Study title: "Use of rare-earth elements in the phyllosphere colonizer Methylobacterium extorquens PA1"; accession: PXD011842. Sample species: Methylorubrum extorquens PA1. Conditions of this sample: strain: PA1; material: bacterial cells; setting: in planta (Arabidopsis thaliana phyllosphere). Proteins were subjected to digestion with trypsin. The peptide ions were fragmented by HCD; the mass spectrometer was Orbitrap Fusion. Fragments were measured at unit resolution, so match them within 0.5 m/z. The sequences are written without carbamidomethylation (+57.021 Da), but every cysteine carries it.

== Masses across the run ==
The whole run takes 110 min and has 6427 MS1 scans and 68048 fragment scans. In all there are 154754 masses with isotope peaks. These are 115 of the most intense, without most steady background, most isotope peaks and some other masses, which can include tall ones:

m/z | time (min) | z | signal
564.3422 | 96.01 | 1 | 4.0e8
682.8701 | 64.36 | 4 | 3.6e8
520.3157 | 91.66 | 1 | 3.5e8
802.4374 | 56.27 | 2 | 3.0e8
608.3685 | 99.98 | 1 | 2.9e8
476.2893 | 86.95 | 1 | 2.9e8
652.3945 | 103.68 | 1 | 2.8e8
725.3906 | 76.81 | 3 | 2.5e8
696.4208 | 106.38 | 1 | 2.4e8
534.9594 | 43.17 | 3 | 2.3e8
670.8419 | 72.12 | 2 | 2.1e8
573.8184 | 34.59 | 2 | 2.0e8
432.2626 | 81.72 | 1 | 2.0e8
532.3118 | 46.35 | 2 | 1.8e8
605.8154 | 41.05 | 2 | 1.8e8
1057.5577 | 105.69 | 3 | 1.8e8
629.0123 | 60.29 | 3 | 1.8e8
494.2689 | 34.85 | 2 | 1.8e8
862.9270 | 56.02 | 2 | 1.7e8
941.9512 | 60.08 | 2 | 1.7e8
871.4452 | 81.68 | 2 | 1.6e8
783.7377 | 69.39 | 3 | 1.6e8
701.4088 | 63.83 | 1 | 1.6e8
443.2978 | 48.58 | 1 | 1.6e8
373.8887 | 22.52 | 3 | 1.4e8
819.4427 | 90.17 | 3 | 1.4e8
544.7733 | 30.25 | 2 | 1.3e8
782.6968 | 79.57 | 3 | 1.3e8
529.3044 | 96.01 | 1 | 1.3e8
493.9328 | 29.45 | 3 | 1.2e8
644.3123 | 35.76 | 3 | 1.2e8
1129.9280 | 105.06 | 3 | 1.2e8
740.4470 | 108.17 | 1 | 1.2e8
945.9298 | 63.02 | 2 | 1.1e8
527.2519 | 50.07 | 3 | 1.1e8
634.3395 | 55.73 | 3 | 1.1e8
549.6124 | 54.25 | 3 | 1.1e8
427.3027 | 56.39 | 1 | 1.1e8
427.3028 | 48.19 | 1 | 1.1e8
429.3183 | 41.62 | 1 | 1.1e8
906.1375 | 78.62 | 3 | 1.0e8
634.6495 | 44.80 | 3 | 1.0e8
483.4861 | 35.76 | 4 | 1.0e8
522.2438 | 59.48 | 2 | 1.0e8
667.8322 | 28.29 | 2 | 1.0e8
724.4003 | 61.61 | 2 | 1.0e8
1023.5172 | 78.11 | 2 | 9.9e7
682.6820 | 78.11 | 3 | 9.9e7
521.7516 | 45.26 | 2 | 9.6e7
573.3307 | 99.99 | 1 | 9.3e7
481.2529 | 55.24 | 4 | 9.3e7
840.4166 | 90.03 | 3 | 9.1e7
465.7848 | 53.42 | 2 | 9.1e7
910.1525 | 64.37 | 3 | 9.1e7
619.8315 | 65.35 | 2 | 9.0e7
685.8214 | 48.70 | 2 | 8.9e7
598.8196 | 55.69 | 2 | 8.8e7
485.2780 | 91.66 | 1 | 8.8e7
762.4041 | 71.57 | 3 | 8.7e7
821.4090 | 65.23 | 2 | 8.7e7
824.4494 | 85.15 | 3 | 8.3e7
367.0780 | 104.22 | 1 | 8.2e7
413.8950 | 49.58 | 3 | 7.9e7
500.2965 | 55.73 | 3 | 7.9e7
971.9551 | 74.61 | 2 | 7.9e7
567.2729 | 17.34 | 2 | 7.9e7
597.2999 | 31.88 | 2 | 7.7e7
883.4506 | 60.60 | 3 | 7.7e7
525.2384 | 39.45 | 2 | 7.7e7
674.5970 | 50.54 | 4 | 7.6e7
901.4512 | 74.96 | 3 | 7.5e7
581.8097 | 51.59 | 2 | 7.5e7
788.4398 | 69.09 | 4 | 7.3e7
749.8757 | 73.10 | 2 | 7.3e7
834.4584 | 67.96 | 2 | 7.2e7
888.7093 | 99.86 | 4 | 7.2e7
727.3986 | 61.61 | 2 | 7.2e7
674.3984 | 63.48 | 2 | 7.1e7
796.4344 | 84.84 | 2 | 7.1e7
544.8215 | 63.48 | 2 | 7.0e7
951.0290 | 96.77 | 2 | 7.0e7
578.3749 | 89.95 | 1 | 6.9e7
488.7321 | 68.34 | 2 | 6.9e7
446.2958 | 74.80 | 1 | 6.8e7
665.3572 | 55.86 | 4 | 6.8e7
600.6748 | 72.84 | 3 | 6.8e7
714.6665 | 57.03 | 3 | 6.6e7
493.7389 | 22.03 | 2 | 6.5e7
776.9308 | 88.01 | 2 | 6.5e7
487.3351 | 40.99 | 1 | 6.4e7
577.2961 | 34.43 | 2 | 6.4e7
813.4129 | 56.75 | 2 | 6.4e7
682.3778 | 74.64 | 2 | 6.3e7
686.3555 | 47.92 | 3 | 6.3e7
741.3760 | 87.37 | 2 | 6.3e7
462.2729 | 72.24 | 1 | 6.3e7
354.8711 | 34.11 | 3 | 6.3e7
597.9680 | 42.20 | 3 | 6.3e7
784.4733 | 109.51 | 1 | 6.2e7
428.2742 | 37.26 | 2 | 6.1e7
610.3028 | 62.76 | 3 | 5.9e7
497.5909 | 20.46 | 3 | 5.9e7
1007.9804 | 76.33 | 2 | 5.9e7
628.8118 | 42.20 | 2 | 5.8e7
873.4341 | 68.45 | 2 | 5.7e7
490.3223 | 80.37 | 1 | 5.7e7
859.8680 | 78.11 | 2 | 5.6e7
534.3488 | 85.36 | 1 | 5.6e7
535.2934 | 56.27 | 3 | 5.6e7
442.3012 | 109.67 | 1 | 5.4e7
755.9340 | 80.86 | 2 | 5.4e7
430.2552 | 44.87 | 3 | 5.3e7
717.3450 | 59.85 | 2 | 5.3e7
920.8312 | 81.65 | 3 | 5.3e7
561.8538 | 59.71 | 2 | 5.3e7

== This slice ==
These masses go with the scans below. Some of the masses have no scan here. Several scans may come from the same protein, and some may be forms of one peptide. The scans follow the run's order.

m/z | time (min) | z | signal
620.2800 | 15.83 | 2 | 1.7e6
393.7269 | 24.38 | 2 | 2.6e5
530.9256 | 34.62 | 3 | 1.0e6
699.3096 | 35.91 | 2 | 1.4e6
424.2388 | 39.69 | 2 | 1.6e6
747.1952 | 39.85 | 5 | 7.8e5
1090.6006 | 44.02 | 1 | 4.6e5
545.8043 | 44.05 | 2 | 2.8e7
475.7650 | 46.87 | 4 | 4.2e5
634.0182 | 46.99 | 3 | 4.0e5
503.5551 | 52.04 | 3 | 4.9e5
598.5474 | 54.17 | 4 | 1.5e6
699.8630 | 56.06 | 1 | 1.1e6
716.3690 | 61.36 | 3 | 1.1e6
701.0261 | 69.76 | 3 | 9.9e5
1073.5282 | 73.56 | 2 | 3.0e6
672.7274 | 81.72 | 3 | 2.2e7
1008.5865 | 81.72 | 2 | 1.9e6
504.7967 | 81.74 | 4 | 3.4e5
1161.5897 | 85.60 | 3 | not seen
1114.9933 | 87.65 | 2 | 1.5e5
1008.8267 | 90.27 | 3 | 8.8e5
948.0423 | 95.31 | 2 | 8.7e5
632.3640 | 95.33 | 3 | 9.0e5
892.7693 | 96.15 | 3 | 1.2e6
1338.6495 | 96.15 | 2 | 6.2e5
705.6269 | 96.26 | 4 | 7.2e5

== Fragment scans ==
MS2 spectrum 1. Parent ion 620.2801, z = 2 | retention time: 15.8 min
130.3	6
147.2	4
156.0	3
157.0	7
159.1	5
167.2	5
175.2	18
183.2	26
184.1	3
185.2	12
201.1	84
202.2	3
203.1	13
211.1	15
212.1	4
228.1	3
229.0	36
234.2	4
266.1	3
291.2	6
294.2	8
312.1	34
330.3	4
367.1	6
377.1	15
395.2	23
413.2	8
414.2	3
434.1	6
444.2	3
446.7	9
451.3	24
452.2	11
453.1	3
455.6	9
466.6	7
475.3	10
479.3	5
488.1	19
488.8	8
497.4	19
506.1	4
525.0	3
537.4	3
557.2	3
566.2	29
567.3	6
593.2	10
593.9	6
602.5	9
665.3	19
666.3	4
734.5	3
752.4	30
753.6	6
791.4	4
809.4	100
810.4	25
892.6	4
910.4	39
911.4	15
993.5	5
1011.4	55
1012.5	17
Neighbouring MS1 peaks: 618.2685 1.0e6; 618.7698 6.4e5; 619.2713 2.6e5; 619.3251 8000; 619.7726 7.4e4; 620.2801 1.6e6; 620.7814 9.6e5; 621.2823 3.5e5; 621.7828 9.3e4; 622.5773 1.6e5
Candidate peptides: no peptide assigned

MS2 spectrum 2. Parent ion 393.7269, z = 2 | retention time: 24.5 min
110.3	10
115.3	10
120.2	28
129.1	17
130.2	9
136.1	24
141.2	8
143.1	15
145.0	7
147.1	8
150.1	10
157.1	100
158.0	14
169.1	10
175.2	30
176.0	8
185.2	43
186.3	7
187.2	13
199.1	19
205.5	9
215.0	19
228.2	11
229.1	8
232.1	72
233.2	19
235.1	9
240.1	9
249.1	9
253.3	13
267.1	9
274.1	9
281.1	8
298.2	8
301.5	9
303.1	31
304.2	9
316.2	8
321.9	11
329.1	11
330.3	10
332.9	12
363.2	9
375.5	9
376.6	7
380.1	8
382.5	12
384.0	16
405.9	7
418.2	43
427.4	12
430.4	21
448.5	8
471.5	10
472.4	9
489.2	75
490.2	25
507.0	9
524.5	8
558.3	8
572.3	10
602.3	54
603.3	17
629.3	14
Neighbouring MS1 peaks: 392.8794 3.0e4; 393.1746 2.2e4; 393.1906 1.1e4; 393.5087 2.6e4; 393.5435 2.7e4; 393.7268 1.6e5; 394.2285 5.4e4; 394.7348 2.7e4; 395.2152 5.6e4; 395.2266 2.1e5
Candidate peptides: {"ALIAADGR": "80%", "AILDAQR": "15%"}
The evidence is split between these peptides.
Annotated peaks, assuming the first: 157.1 [a2 or y1-H2O], 175.2 [y1], 185.2 [b2], 232.1 [y2], 298.2 [b3], 418.2 [y4], 489.2 [y5], 490.2 [y5 isotope], 602.3 [y6], 603.3 [y6 isotope]

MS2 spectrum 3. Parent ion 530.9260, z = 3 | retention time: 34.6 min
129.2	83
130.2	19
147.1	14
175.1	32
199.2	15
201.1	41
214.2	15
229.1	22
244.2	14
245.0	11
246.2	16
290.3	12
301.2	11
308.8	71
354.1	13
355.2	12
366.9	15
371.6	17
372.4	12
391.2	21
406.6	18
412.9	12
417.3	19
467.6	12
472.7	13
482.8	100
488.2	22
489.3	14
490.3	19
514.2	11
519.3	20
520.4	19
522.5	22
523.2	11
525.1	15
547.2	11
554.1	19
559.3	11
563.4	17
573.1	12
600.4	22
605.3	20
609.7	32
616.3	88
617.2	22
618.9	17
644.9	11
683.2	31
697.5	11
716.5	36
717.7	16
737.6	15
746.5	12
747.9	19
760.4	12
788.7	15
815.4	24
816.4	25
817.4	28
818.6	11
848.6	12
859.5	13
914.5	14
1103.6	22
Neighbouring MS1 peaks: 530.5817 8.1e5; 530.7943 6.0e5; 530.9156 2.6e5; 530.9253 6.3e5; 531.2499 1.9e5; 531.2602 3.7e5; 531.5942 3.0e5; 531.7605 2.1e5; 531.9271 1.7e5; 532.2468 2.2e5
Candidate peptides: {"VEMKPFAGDPQSER": "99%"}
Annotated peaks: 175.1 [y1], 201.1 [a2], 229.1 [b2], 308.8 [y5++], 366.9 [b6++], 391.2 [y3], 488.2 [b4 or b9++], 519.3 [y4], 525.1 [prec-H2O+++], 616.3 [y5], 617.2 [y5 isotope], 746.5 [y13++], 859.5 [y8], 1103.6 [y10]

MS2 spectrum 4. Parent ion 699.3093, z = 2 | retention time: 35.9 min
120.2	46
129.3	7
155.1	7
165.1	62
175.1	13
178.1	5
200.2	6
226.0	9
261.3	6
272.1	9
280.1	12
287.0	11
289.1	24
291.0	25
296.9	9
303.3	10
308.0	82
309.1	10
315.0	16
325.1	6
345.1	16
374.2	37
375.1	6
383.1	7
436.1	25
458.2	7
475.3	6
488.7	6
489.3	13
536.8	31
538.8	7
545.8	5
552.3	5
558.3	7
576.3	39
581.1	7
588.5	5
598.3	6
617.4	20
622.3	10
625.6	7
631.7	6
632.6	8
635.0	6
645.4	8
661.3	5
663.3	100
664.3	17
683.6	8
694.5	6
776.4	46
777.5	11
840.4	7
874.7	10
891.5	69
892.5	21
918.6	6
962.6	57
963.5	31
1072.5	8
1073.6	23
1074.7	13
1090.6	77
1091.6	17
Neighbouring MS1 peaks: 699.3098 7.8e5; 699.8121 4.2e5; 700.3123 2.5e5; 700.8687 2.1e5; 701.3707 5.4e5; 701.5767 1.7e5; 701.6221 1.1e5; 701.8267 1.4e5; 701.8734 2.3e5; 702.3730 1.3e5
Candidate peptides: {"FCQADLSSDAGAR": "99%"}
Annotated peaks: 175.1 [y1], 280.1 [a2], 303.3 [y3], 308.0 [b2], 374.2 [y4], 375.1 [y4 isotope], 436.1 [b3], 489.3 [y5], 545.8 [y11++], 558.3 [y6-H2O], 576.3 [y6], 622.3 [b5], 645.4 [y7-H2O], 663.3 [y7], 664.3 [y7 isotope], 776.4 [y8], 777.5 [y8 isotope], 891.5 [y9], 892.5 [y9 isotope], 962.6 [y10], 963.5 [y10 isotope], 1072.5 [y11-H2O], 1073.6 [y11-NH3], 1074.7 [y11-NH3 isotope], 1090.6 [y11], 1091.6 [y11 isotope]

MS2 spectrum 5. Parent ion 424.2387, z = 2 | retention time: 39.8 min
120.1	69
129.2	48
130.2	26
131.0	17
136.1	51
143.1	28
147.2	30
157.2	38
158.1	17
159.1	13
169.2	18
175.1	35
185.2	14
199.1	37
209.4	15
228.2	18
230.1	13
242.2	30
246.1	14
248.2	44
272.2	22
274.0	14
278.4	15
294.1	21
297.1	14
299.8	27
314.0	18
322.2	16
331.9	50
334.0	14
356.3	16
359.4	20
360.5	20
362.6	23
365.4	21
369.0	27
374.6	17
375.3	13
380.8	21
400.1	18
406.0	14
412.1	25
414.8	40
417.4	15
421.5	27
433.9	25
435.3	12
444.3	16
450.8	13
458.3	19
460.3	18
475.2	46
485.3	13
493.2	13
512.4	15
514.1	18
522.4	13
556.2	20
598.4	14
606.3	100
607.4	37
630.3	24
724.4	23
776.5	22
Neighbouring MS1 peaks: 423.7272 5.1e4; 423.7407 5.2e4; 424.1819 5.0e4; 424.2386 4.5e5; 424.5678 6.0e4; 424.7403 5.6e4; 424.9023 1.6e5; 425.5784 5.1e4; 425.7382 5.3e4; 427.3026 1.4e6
Candidate peptides: {"AGLMNLTK": "99%"}
Annotated peaks: 129.2 [b2], 147.2 [y1], 242.2 [b3], 248.2 [y2], 360.5 [y6++], 414.8 [prec-H2O++], 475.2 [y4], 606.3 [y5], 607.4 [y5 isotope], 776.5 [y7]

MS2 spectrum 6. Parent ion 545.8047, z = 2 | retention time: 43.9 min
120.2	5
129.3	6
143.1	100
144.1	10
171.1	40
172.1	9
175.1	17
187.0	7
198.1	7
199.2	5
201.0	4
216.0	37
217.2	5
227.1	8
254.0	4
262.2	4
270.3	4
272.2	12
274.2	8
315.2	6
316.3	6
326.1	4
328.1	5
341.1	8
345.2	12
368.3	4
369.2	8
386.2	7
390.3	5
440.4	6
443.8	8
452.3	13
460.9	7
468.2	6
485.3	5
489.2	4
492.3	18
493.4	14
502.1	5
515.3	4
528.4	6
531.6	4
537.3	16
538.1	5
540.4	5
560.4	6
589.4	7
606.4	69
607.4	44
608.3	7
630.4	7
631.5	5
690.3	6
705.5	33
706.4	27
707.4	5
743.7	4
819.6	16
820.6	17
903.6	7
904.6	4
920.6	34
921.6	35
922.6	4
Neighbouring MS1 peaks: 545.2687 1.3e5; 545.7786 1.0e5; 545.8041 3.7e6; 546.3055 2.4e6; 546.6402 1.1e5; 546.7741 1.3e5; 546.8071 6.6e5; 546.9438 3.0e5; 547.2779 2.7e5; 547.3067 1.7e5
Candidate peptides: {"AVTNVNFAVR": "99%"}
Annotated peaks: 120.2 [F immonium], 143.1 [a2], 171.1 [b2], 175.1 [y1], 272.2 [b3], 274.2 [y2], 345.2 [y3], 368.3 [b4-H2O], 369.2 [b4-NH3], 386.2 [b4], 468.2 [b5-NH3], 485.3 [b5], 492.3 [y4], 589.4 [y5-NH3], 606.4 [y5], 705.5 [y6], 819.6 [y7], 903.6 [y8-NH3], 904.6 [y8-NH3 isotope], 920.6 [y8]

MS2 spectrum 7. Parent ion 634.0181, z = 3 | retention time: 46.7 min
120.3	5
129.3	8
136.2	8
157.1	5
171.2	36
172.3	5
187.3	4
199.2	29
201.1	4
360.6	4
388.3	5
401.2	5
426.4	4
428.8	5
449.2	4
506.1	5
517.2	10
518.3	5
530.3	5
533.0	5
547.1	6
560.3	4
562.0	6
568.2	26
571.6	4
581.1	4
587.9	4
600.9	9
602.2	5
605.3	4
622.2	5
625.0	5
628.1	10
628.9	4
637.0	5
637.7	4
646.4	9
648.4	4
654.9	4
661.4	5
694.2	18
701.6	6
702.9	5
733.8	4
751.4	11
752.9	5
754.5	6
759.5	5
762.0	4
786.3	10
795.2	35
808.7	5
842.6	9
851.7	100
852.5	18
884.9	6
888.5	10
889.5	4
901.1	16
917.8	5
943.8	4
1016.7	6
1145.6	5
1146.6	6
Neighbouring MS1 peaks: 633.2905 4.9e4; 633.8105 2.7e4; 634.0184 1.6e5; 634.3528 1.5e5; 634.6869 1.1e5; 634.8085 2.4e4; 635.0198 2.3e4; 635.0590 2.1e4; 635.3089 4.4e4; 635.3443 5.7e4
Candidate peptides: {"VVLSDLKEKELEEAAAR": "99%"}
Annotated peaks: 171.2 [a2], 199.2 [b2], 388.3 [y4], 517.2 [y5], 568.2 [y15+++], 571.6 [b10++], 646.4 [y6], 694.2 [y12++], 751.4 [y13++], 759.5 [y7], 786.3 [y14-H2O++ or y14-NH3++], 795.2 [y14++], 842.6 [y15-H2O++], 851.7 [y15++], 888.5 [y8], 889.5 [y8 isotope], 901.1 [y16++], 1016.7 [y9], 1145.6 [y10]

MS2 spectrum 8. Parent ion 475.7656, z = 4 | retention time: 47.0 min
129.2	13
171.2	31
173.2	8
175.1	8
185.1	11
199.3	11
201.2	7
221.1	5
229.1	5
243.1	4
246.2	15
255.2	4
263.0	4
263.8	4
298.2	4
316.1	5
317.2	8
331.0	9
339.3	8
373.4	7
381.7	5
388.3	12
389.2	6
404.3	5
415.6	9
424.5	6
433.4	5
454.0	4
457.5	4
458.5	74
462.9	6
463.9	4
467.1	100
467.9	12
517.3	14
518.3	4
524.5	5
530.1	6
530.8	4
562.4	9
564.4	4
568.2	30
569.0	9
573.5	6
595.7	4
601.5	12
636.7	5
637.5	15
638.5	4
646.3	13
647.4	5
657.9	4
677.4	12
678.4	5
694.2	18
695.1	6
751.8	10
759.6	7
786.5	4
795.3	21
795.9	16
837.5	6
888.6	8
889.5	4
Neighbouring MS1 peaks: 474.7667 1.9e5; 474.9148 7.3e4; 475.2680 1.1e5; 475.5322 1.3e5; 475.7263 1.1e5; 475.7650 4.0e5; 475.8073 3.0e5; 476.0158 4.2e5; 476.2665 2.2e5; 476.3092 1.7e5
Same neutral mass as scan 7, in a different charge state and at about the same time. Shared peaks include scan 7's y4, y5, y6, y8, y12++, y13++, y14++ and y15+++.
Candidate peptides: {"VVLSDLKEKELEEAAAR": "99%"}
Annotated peaks: 171.2 [a2], 175.1 [y1], 199.3 [b2], 246.2 [y2], 317.2 [y3], 388.3 [y4], 517.3 [y5], 518.3 [y5 isotope], 568.2 [y15+++], 573.5 [y10++], 637.5 [y11++], 646.3 [y6], 647.4 [y6 isotope], 694.2 [y12++], 751.8 [y13++], 795.3 [y14++], 888.6 [y8], 889.5 [y8 isotope]

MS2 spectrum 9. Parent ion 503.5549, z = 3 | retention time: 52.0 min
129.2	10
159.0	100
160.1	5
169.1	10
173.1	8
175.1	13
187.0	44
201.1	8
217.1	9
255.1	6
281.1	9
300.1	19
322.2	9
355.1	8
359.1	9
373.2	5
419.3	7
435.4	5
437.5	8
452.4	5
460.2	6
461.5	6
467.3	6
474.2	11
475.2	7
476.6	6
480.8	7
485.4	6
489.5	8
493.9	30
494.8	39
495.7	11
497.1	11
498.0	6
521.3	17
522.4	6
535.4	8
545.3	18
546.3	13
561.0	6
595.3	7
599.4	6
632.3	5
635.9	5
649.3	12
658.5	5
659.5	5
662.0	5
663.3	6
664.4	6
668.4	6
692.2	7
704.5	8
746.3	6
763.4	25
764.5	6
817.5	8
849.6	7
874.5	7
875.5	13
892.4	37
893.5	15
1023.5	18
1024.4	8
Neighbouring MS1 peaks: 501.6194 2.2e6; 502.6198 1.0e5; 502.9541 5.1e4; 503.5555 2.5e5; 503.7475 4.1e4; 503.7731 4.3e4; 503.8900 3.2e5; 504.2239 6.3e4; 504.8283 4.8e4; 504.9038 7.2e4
Candidate peptides: no confident match

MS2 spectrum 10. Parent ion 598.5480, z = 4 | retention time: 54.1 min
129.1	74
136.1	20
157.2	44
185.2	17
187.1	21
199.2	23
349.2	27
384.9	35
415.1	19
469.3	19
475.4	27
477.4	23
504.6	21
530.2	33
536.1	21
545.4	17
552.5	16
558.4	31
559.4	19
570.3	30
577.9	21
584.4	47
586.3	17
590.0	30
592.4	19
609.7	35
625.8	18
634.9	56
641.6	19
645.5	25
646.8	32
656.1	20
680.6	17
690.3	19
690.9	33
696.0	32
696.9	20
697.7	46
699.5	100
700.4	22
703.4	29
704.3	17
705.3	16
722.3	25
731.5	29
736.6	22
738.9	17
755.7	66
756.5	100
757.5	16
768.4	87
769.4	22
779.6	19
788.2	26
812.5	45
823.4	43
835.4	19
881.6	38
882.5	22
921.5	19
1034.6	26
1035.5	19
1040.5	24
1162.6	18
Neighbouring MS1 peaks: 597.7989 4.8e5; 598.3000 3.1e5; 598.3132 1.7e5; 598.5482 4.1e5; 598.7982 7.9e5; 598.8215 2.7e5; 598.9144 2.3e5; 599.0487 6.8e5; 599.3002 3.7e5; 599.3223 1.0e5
Candidate peptides: {"ALKPDGGELLEERLDYDQKDS": "99%"}
Annotated peaks: 136.1 [Y immonium], 157.2 [a2 or b3++], 185.2 [b2], 349.2 [y3], 384.9 [b8++], 477.4 [y4], 504.6 [y12+++], 570.3 [y9++], 592.4 [y5], 634.9 [y10++], 696.0 [b13-H2O++], 699.5 [y11++], 736.6 [y19+++], 755.7 [y12++], 768.4 [b8], 769.4 [b8 isotope], 812.5 [y13++], 881.6 [b9], 882.5 [b9 isotope]

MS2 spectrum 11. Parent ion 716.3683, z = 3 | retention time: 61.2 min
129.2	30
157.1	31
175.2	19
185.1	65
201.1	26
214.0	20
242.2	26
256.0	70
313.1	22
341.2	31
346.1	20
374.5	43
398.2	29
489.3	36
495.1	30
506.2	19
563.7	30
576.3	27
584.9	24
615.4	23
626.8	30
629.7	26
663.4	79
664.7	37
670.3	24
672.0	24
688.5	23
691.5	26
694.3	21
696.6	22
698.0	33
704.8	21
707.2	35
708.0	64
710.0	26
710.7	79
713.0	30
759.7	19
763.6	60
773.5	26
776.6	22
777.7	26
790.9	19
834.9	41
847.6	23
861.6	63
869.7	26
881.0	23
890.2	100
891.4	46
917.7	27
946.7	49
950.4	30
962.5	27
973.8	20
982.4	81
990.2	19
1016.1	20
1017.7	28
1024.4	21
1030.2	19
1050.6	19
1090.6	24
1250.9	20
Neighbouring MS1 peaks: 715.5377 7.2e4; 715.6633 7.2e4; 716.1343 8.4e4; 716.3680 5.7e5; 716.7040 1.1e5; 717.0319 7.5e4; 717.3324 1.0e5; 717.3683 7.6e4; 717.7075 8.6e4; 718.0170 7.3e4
Compared with scan 4, this peptide measures about 749.48 Da heavier. The peaks in common include that scan's y1, y4, y5, y6, y7, y8, y10 and y11.
Candidate peptides: {"LAALGPVKFCQADLSSDAGAR": "99%"}
Annotated peaks: 157.1 [a2 or y1-H2O], 175.2 [y1], 185.1 [b2], 256.0 [b3], 374.5 [y4], 489.3 [y5], 576.3 [y6], 663.4 [y7], 710.7 [prec-H2O+++], 763.6 [y14++], 776.6 [y8], 777.7 [b15-H2O++], 861.6 [y16++], 890.2 [y17++], 946.7 [y18++], 962.5 [y10], 982.4 [y19++], 1017.7 [y20++], 1090.6 [y11]

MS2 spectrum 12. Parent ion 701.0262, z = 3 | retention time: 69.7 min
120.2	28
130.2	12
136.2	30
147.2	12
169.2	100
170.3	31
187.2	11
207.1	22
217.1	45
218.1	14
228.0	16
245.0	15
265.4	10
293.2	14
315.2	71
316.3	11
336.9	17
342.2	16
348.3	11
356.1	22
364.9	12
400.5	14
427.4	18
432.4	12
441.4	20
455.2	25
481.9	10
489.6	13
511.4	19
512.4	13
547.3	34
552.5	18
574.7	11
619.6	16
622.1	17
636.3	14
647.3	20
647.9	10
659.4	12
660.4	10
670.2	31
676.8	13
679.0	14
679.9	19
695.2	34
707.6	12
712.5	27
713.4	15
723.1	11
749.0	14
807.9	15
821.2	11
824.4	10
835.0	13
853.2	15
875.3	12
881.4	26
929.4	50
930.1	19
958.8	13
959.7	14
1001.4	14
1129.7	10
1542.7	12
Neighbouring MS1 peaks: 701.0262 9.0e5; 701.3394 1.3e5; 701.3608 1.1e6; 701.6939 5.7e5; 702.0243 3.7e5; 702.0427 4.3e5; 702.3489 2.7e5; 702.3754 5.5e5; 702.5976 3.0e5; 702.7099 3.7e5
Candidate peptides: {"LMPLHVQMFYESNPVPAK": "90%"}
Annotated peaks: 120.2 [F immonium], 130.2 [y1-NH3], 136.2 [Y immonium], 147.2 [y1], 217.1 [a2], 245.0 [b2], 315.2 [y3], 342.2 [b3], 455.2 [b4], 511.4 [y5], 712.5 [y7], 713.4 [y7 isotope], 929.4 [y16++]

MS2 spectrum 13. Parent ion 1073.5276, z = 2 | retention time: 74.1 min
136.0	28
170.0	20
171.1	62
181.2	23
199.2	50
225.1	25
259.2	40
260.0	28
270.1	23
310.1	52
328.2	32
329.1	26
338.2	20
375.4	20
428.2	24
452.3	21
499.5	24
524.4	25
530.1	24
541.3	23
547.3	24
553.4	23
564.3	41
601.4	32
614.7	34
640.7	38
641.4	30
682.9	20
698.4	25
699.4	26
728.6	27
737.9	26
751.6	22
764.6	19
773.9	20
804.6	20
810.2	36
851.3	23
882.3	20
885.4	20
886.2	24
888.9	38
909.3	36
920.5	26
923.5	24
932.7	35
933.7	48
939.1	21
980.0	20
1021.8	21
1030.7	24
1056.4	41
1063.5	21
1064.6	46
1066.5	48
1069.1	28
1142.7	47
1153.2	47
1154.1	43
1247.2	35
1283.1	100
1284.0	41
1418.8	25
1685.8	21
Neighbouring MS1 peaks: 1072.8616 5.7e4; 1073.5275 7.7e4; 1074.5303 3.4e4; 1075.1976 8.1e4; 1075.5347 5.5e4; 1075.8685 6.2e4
Candidate peptides: {"VAVITGGDSGM[Oxidation]GYASAEYLLR": "90%"}
Annotated peaks: 136.0 [Y immonium], 171.1 [b2], 270.1 [b3], 541.3 [b6], 547.3 [y4-NH3], 564.3 [y4], 764.6 [y6], 851.3 [y7], 882.3 [y17++], 939.1 [y18++], 1064.6 [prec-H2O++], 1142.7 [y10]

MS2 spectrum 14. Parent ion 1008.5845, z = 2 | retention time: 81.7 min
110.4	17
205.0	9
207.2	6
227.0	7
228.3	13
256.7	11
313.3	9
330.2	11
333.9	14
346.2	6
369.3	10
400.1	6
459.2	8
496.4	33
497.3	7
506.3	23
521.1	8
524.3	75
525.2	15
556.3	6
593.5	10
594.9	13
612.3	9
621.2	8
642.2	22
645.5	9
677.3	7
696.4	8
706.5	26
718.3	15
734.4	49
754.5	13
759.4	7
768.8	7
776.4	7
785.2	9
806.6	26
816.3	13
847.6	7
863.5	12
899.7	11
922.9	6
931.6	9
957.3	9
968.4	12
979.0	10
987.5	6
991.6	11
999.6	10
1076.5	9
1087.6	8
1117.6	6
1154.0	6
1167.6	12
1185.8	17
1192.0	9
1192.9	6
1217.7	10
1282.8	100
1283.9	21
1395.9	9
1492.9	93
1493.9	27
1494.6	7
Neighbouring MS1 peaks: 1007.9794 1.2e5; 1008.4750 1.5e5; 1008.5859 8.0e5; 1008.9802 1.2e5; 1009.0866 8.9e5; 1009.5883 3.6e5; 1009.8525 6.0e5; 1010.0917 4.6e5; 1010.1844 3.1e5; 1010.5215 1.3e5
Candidate peptides: {"SVSLHPLPPAILSVVPAYR": "90%"}
Annotated peaks: 369.3 [b4-H2O], 506.3 [y4 or b5-H2O], 524.3 [b5], 525.2 [b5 isotope], 593.5 [y11++ or a6], 642.2 [y12++], 706.5 [a7 or b14++], 734.4 [b7], 806.6 [y15-H2O++], 1185.8 [y11], 1282.8 [y12], 1283.9 [y12 isotope], 1395.9 [y13], 1492.9 [y14], 1493.9 [y14 isotope]

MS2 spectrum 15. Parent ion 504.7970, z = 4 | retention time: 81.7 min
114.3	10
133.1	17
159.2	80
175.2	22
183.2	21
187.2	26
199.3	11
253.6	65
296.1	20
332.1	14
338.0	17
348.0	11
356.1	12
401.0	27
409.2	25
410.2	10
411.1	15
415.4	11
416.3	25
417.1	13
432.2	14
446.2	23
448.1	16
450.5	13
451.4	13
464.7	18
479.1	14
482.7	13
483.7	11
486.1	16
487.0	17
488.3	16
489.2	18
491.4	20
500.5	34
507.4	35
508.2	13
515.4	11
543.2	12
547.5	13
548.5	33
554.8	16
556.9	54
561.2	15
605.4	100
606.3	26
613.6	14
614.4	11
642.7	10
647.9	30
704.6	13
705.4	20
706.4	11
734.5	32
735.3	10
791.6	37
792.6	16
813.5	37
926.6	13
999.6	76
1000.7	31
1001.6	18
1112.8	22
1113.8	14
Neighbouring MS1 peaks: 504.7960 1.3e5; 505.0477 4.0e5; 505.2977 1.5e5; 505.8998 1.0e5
Candidate peptides: {"SVSLHPLPPAILSVVPAYR": "99%"}
Annotated peaks: 159.2 [a2], 175.2 [y1], 187.2 [b2], 253.6 [y4++], 409.2 [y3], 416.3 [b8++], 464.7 [b9++], 488.3 [y4-H2O], 491.4 [b10-H2O++], 556.9 [b11++], 605.4 [y5], 606.3 [y5 isotope], 613.6 [b12++], 647.9 [b13-H2O++], 734.5 [b7], 791.6 [y7], 792.6 [y7 isotope], 813.5 [b8-H2O], 999.6 [b10], 1000.7 [b10 isotope], 1112.8 [b11], 1113.8 [b11 isotope]

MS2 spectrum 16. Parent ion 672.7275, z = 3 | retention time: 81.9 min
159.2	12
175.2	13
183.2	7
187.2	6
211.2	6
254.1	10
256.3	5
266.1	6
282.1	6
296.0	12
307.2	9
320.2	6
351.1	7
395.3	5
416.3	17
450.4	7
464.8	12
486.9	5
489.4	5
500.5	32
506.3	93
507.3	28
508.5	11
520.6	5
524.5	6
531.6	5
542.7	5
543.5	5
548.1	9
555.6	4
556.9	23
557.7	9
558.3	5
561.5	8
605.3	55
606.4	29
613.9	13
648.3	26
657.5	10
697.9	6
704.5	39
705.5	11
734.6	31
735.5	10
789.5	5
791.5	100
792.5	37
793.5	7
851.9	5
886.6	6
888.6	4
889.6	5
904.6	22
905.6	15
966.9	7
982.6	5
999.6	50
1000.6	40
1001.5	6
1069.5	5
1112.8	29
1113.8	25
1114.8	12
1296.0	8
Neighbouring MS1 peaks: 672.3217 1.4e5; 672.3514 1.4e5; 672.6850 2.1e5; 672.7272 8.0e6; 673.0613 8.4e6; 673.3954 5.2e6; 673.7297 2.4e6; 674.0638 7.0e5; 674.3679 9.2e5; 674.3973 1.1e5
The same neutral mass as scan 15, in a different charge state and at about the same time. Recurring here: scan 15's b8++, b9++, b10, b11, b11++, y1, y5 and y7.
Candidate peptides: {"SVSLHPLPPAILSVVPAYR": "99%"}
Annotated peaks: 159.2 [a2], 175.2 [y1], 187.2 [b2], 256.3 [b3-H2O], 320.2 [y2-H2O], 416.3 [b8++], 464.8 [b9++], 489.4 [y4-NH3], 500.5 [b10++], 506.3 [y4], 507.3 [y4 isotope], 524.5 [b5], 548.1 [b11-H2O++], 556.9 [b11++], 605.3 [y5], 606.4 [y5 isotope], 704.5 [y6], 705.5 [y6 isotope], 734.6 [b7], 735.5 [b7 isotope], 791.5 [y7], 792.5 [y7 isotope], 886.6 [y8-H2O], 904.6 [y8], 905.6 [y8 isotope], 999.6 [b10], 1000.6 [b10 isotope], 1112.8 [b11], 1113.8 [b11 isotope]

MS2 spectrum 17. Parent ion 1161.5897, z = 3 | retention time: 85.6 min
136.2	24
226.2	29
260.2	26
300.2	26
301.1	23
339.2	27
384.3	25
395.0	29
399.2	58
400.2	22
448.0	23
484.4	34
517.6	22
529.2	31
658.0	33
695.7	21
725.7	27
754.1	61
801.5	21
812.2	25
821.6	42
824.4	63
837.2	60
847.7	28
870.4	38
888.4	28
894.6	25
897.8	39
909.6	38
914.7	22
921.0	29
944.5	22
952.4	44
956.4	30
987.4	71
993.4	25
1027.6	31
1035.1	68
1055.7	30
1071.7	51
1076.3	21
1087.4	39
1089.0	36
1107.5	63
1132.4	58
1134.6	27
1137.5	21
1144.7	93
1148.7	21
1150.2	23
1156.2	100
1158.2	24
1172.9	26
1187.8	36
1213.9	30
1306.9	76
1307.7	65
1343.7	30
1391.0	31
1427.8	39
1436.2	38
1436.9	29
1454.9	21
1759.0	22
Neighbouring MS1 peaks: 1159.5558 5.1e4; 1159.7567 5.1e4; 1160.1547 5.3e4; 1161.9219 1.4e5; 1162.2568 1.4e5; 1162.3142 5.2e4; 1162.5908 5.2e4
Candidate peptides: {"LGEVLTGEAGIEPGIHALMVYNANPVSNSTETAK": "90%"}
Annotated peaks: 136.2 [Y immonium], 300.2 [b3], 399.2 [b4], 400.2 [b4 isotope], 448.0 [y4], 517.6 [y10++], 837.2 [y8], 870.4 [b9], 1076.3 [b21++], 1148.7 [y22-H2O++], 1306.9 [y25++], 1436.2 [y28++], 1436.9 [b15]

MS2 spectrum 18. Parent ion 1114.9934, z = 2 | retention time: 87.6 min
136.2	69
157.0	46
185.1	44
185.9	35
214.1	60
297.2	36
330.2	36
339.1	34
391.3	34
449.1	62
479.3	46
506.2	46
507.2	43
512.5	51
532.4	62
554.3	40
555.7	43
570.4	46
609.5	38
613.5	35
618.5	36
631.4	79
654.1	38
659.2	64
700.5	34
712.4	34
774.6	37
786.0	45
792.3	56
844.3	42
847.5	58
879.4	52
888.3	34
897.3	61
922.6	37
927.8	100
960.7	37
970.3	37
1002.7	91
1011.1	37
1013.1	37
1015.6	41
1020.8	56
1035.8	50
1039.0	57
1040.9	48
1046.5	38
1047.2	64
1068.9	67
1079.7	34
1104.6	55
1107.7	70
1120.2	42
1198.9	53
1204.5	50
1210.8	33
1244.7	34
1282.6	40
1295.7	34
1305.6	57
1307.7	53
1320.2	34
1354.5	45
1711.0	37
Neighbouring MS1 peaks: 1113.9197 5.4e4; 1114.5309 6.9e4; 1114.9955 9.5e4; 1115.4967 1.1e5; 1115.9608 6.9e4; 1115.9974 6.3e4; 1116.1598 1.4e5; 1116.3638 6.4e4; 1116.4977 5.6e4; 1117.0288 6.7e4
Candidate peptides: {"RYPDVFDEGYGSGVGYGDLY": "60%", "another sequence or form": "40%"}
Annotated peaks: 136.2 [Y immonium], 532.4 [b4], 631.4 [b5]

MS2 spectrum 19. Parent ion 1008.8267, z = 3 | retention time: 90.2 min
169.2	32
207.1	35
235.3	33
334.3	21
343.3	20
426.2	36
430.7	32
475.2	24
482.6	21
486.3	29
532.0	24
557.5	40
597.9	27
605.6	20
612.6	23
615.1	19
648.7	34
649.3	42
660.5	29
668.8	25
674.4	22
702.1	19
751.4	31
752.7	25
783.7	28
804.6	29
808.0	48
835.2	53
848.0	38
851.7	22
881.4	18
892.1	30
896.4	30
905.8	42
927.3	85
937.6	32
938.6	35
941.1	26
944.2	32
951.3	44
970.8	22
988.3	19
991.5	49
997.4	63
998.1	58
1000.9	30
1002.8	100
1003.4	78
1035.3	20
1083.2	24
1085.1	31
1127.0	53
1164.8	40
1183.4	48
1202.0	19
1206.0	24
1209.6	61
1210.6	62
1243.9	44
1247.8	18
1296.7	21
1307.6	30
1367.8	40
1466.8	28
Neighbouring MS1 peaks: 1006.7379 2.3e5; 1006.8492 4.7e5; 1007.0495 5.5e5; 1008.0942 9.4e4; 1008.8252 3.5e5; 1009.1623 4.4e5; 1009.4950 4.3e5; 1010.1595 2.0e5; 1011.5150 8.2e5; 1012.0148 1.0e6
Candidate peptides: {"AYGPDGVLVNSVAPAFVASPMTDAMMEKR": "90%"}
Annotated peaks: 207.1 [a2], 235.3 [b2], 486.3 [b5-H2O], 605.6 [y10++], 660.5 [b7], 927.3 [y17++], 1127.0 [y21++], 1183.4 [y22++], 1209.6 [y10], 1243.9 [b13], 1296.7 [y11], 1367.8 [y12], 1466.8 [y13]

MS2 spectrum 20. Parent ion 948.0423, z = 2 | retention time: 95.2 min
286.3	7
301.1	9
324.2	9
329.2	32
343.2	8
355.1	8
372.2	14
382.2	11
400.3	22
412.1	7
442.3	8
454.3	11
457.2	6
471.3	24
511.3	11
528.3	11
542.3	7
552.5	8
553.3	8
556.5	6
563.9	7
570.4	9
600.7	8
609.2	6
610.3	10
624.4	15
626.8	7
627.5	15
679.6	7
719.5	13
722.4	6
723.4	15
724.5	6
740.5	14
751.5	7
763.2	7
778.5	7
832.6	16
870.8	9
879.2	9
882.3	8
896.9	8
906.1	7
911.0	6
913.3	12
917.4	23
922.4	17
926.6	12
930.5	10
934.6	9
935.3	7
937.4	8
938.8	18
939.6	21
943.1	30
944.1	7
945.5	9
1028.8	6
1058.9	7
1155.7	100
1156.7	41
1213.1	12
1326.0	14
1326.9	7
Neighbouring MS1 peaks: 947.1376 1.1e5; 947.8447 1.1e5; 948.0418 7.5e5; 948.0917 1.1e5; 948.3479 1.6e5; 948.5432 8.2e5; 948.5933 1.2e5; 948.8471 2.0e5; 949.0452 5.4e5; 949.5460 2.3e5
Candidate peptides: {"AVNDAVGIPIIIYNIPGR": "99%"}
Annotated peaks: 329.2 [y3], 372.2 [a4], 382.2 [b4-H2O], 400.3 [b4], 442.3 [y4], 454.3 [b5-NH3], 471.3 [b5], 542.3 [a6], 552.5 [b6-H2O], 553.3 [b6-NH3], 556.5 [y5], 570.4 [b6], 609.2 [b7-H2O], 610.3 [b7-NH3], 627.5 [b7], 719.5 [y6], 722.4 [b8-H2O], 723.4 [b8-NH3], 724.5 [b8-NH3 isotope], 740.5 [b8], 832.6 [y7], 945.5 [y8], 1058.9 [y9], 1155.7 [y10], 1156.7 [y10 isotope], 1326.0 [y12], 1326.9 [y12 isotope]

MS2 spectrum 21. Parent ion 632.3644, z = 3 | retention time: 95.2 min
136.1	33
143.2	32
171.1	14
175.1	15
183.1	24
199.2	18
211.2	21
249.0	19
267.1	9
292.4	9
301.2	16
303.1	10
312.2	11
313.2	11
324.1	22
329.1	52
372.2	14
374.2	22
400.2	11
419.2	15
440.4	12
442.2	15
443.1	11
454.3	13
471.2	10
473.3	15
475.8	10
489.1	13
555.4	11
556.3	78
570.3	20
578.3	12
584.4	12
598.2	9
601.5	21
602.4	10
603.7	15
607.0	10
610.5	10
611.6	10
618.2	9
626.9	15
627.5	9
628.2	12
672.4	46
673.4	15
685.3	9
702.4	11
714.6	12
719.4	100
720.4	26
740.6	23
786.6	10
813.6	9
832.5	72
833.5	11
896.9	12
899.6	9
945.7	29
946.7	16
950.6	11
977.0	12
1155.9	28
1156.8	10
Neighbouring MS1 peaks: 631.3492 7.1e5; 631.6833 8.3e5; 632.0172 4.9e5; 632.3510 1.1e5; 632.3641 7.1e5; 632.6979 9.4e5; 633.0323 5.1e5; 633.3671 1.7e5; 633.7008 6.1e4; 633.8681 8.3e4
The same neutral mass as scan 20, at another charge and at about the same time. The peaks in common include scan 20's b7, y3, y4, y5, y6, y7, y8 and y10.
Candidate peptides: {"AVNDAVGIPIIIYNIPGR": "99%"}
Annotated peaks: 136.1 [Y immonium], 143.2 [a2], 171.1 [b2], 175.1 [y1], 267.1 [b3-H2O], 329.1 [y3], 400.2 [b4], 419.2 [b9++], 442.2 [y4], 454.3 [b5-NH3], 471.2 [b5], 473.3 [y8++], 475.8 [b10++], 556.3 [y5], 570.3 [b6], 578.3 [y10++], 627.5 [b7], 702.4 [y6-NH3], 719.4 [y6], 720.4 [y6 isotope], 832.5 [y7], 833.5 [y7 isotope], 945.7 [y8], 946.7 [y8 isotope], 950.6 [b10], 1155.9 [y10], 1156.8 [y10 isotope]

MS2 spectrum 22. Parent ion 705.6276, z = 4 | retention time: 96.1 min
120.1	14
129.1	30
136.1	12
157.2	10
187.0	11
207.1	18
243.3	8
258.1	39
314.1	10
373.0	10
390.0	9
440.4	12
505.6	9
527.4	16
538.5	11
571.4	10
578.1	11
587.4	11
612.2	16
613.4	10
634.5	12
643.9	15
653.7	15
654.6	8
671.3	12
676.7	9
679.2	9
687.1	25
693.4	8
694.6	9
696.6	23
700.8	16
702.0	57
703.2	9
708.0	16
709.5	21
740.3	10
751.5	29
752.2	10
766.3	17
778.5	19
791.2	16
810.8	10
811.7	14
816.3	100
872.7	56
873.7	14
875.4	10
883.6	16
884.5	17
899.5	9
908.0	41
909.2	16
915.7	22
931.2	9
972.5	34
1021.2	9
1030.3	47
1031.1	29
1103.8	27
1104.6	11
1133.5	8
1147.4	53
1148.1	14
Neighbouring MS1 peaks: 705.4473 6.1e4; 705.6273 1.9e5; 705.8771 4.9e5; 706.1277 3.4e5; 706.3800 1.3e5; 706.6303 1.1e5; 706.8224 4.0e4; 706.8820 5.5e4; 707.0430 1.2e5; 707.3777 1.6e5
Candidate peptides: {"AGELGVSFDEAIESFLEEKRPGIVVK": "99%"}
Annotated peaks: 120.1 [F immonium], 129.1 [b2], 258.1 [b3], 527.4 [b6], 578.1 [y10++], 612.2 [y6], 634.5 [y11++], 708.0 [y12++], 751.5 [y13++ or y7-NH3], 816.3 [y14++], 872.7 [y15++], 908.0 [y16++], 972.5 [y17++], 1030.3 [y18++], 1103.8 [y19++], 1147.4 [y20++]

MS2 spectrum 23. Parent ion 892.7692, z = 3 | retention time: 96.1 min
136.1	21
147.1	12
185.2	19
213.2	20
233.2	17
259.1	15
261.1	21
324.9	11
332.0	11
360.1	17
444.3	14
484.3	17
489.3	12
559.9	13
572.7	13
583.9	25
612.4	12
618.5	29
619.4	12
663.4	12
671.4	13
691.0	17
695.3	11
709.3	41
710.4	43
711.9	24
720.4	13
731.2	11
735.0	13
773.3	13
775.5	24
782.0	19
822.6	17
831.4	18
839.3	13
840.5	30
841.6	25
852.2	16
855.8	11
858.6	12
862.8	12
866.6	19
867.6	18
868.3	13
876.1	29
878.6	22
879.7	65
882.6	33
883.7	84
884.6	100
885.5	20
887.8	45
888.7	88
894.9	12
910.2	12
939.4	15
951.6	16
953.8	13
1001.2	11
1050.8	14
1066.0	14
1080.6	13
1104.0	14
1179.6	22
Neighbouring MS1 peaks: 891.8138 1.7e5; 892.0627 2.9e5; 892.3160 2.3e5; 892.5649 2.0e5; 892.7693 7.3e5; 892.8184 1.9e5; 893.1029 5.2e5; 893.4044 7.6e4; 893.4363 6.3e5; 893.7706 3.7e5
Candidate peptides: {"IVFFTSEDAVQPYVEELPYCAAK": "99%"}
Annotated peaks: 136.1 [Y immonium], 147.1 [y1], 185.2 [a2], 213.2 [b2], 360.1 [b3], 489.3 [b4-H2O], 612.4 [y5], 695.3 [b6], 709.3 [y6], 720.4 [y12++], 822.6 [y7], 939.4 [b8], 951.6 [y8], 1080.6 [y9], 1179.6 [y10]

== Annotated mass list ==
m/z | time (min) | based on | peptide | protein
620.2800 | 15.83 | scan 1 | not assigned | -
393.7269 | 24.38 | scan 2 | ALIAADGR (uncertain) | Sulfurtransferase (A0AAX3WDZ6), if the peptide is right
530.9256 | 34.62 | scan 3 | VEMKPFAGDPQSER | Uncharacterized protein (A0AAX3WKG7)
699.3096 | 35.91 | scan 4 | FCQADLSSDAGAR | Ketoacyl reductase (A0A1S1P528)
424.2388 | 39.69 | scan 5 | AGLMNLTK | Ketoacyl reductase (A0A1S1P528)
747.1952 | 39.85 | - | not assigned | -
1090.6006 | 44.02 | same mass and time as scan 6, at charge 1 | AVTNVNFAVR | DUF1236 domain-containing protein (A0AAX3WHE4)
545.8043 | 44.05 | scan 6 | AVTNVNFAVR | DUF1236 domain-containing protein (A0AAX3WHE4)
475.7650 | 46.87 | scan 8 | VVLSDLKEKELEEAAAR | Ketoacyl reductase (A0A1S1P528)
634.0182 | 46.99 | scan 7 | VVLSDLKEKELEEAAAR | Ketoacyl reductase (A0A1S1P528)
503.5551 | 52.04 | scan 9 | not assigned | -
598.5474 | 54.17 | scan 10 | ALKPDGGELLEERLDYDQKDS | Uncharacterized protein (A0AAX3WKG7)
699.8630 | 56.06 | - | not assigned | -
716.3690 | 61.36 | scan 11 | LAALGPVKFCQADLSSDAGAR | Ketoacyl reductase (A0A1S1P528)
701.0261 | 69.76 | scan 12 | LMPLHVQMFYESNPVPAK | dapA
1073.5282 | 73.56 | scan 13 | VAVITGGDSGM[Oxidation]GYASAEYLLR | Ketoacyl reductase (A0A1S1P528)
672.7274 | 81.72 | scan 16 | SVSLHPLPPAILSVVPAYR | DUF1236 domain-containing protein (A0AAX3WHE4)
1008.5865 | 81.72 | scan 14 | SVSLHPLPPAILSVVPAYR | DUF1236 domain-containing protein (A0AAX3WHE4)
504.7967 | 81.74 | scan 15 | SVSLHPLPPAILSVVPAYR | DUF1236 domain-containing protein (A0AAX3WHE4)
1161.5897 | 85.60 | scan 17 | LGEVLTGEAGIEPGIHALMVYNANPVSNSTETAK | Molybdopterin oxidoreductase family protein (A0AAX3WN10)
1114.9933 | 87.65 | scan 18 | RYPDVFDEGYGSGVGYGDLY (uncertain) | L,D-transpeptidase (A0AAX3WBL7), if the peptide is right
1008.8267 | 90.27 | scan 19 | AYGPDGVLVNSVAPAFVASPMTDAMMEKR | Ketoacyl reductase (A0A1S1P528)
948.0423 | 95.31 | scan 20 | AVNDAVGIPIIIYNIPGR | dapA
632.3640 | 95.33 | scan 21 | AVNDAVGIPIIIYNIPGR | dapA
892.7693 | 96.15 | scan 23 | IVFFTSEDAVQPYVEELPYCAAK | Ketoacyl reductase (A0A1S1P528)
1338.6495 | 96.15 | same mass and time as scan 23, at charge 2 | IVFFTSEDAVQPYVEELPYCAAK | Ketoacyl reductase (A0A1S1P528)
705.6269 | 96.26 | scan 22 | AGELGVSFDEAIESFLEEKRPGIVVK | Ketoacyl reductase (A0A1S1P528)

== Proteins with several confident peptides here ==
- Scans 3 and 10: 2 peptides of Uncharacterized protein (KEC54_10290, A0AAX3WKG7, Methylorubrum extorquens). These scans cover residues 188-201 and 229-249 of its 249 residues.
- Scans 4, 5, 7, 8, 11, 13, 19, 22 and 23: 8 peptides of Ketoacyl reductase (BK022_10030, A0A1S1P528, Methylorubrum extorquens). These scans cover residues 9-29, 34-71, 139-169 and 174-228 of its 268 residues.
- Scans 6, 14, 15 and 16: 2 peptides of DUF1236 domain-containing protein (KEC54_26790, A0AAX3WHE4, Methylorubrum extorquens). These scans cover residues 207-216 and 224-242 of its 269 residues.
- Scans 12, 20 and 21: 2 peptides of 4-hydroxy-tetrahydrodipicolinate synthase (dapA, A0AAX3WB87, Methylorubrum extorquens). These scans cover residues 126-143 and 241-258 of its 296 residues.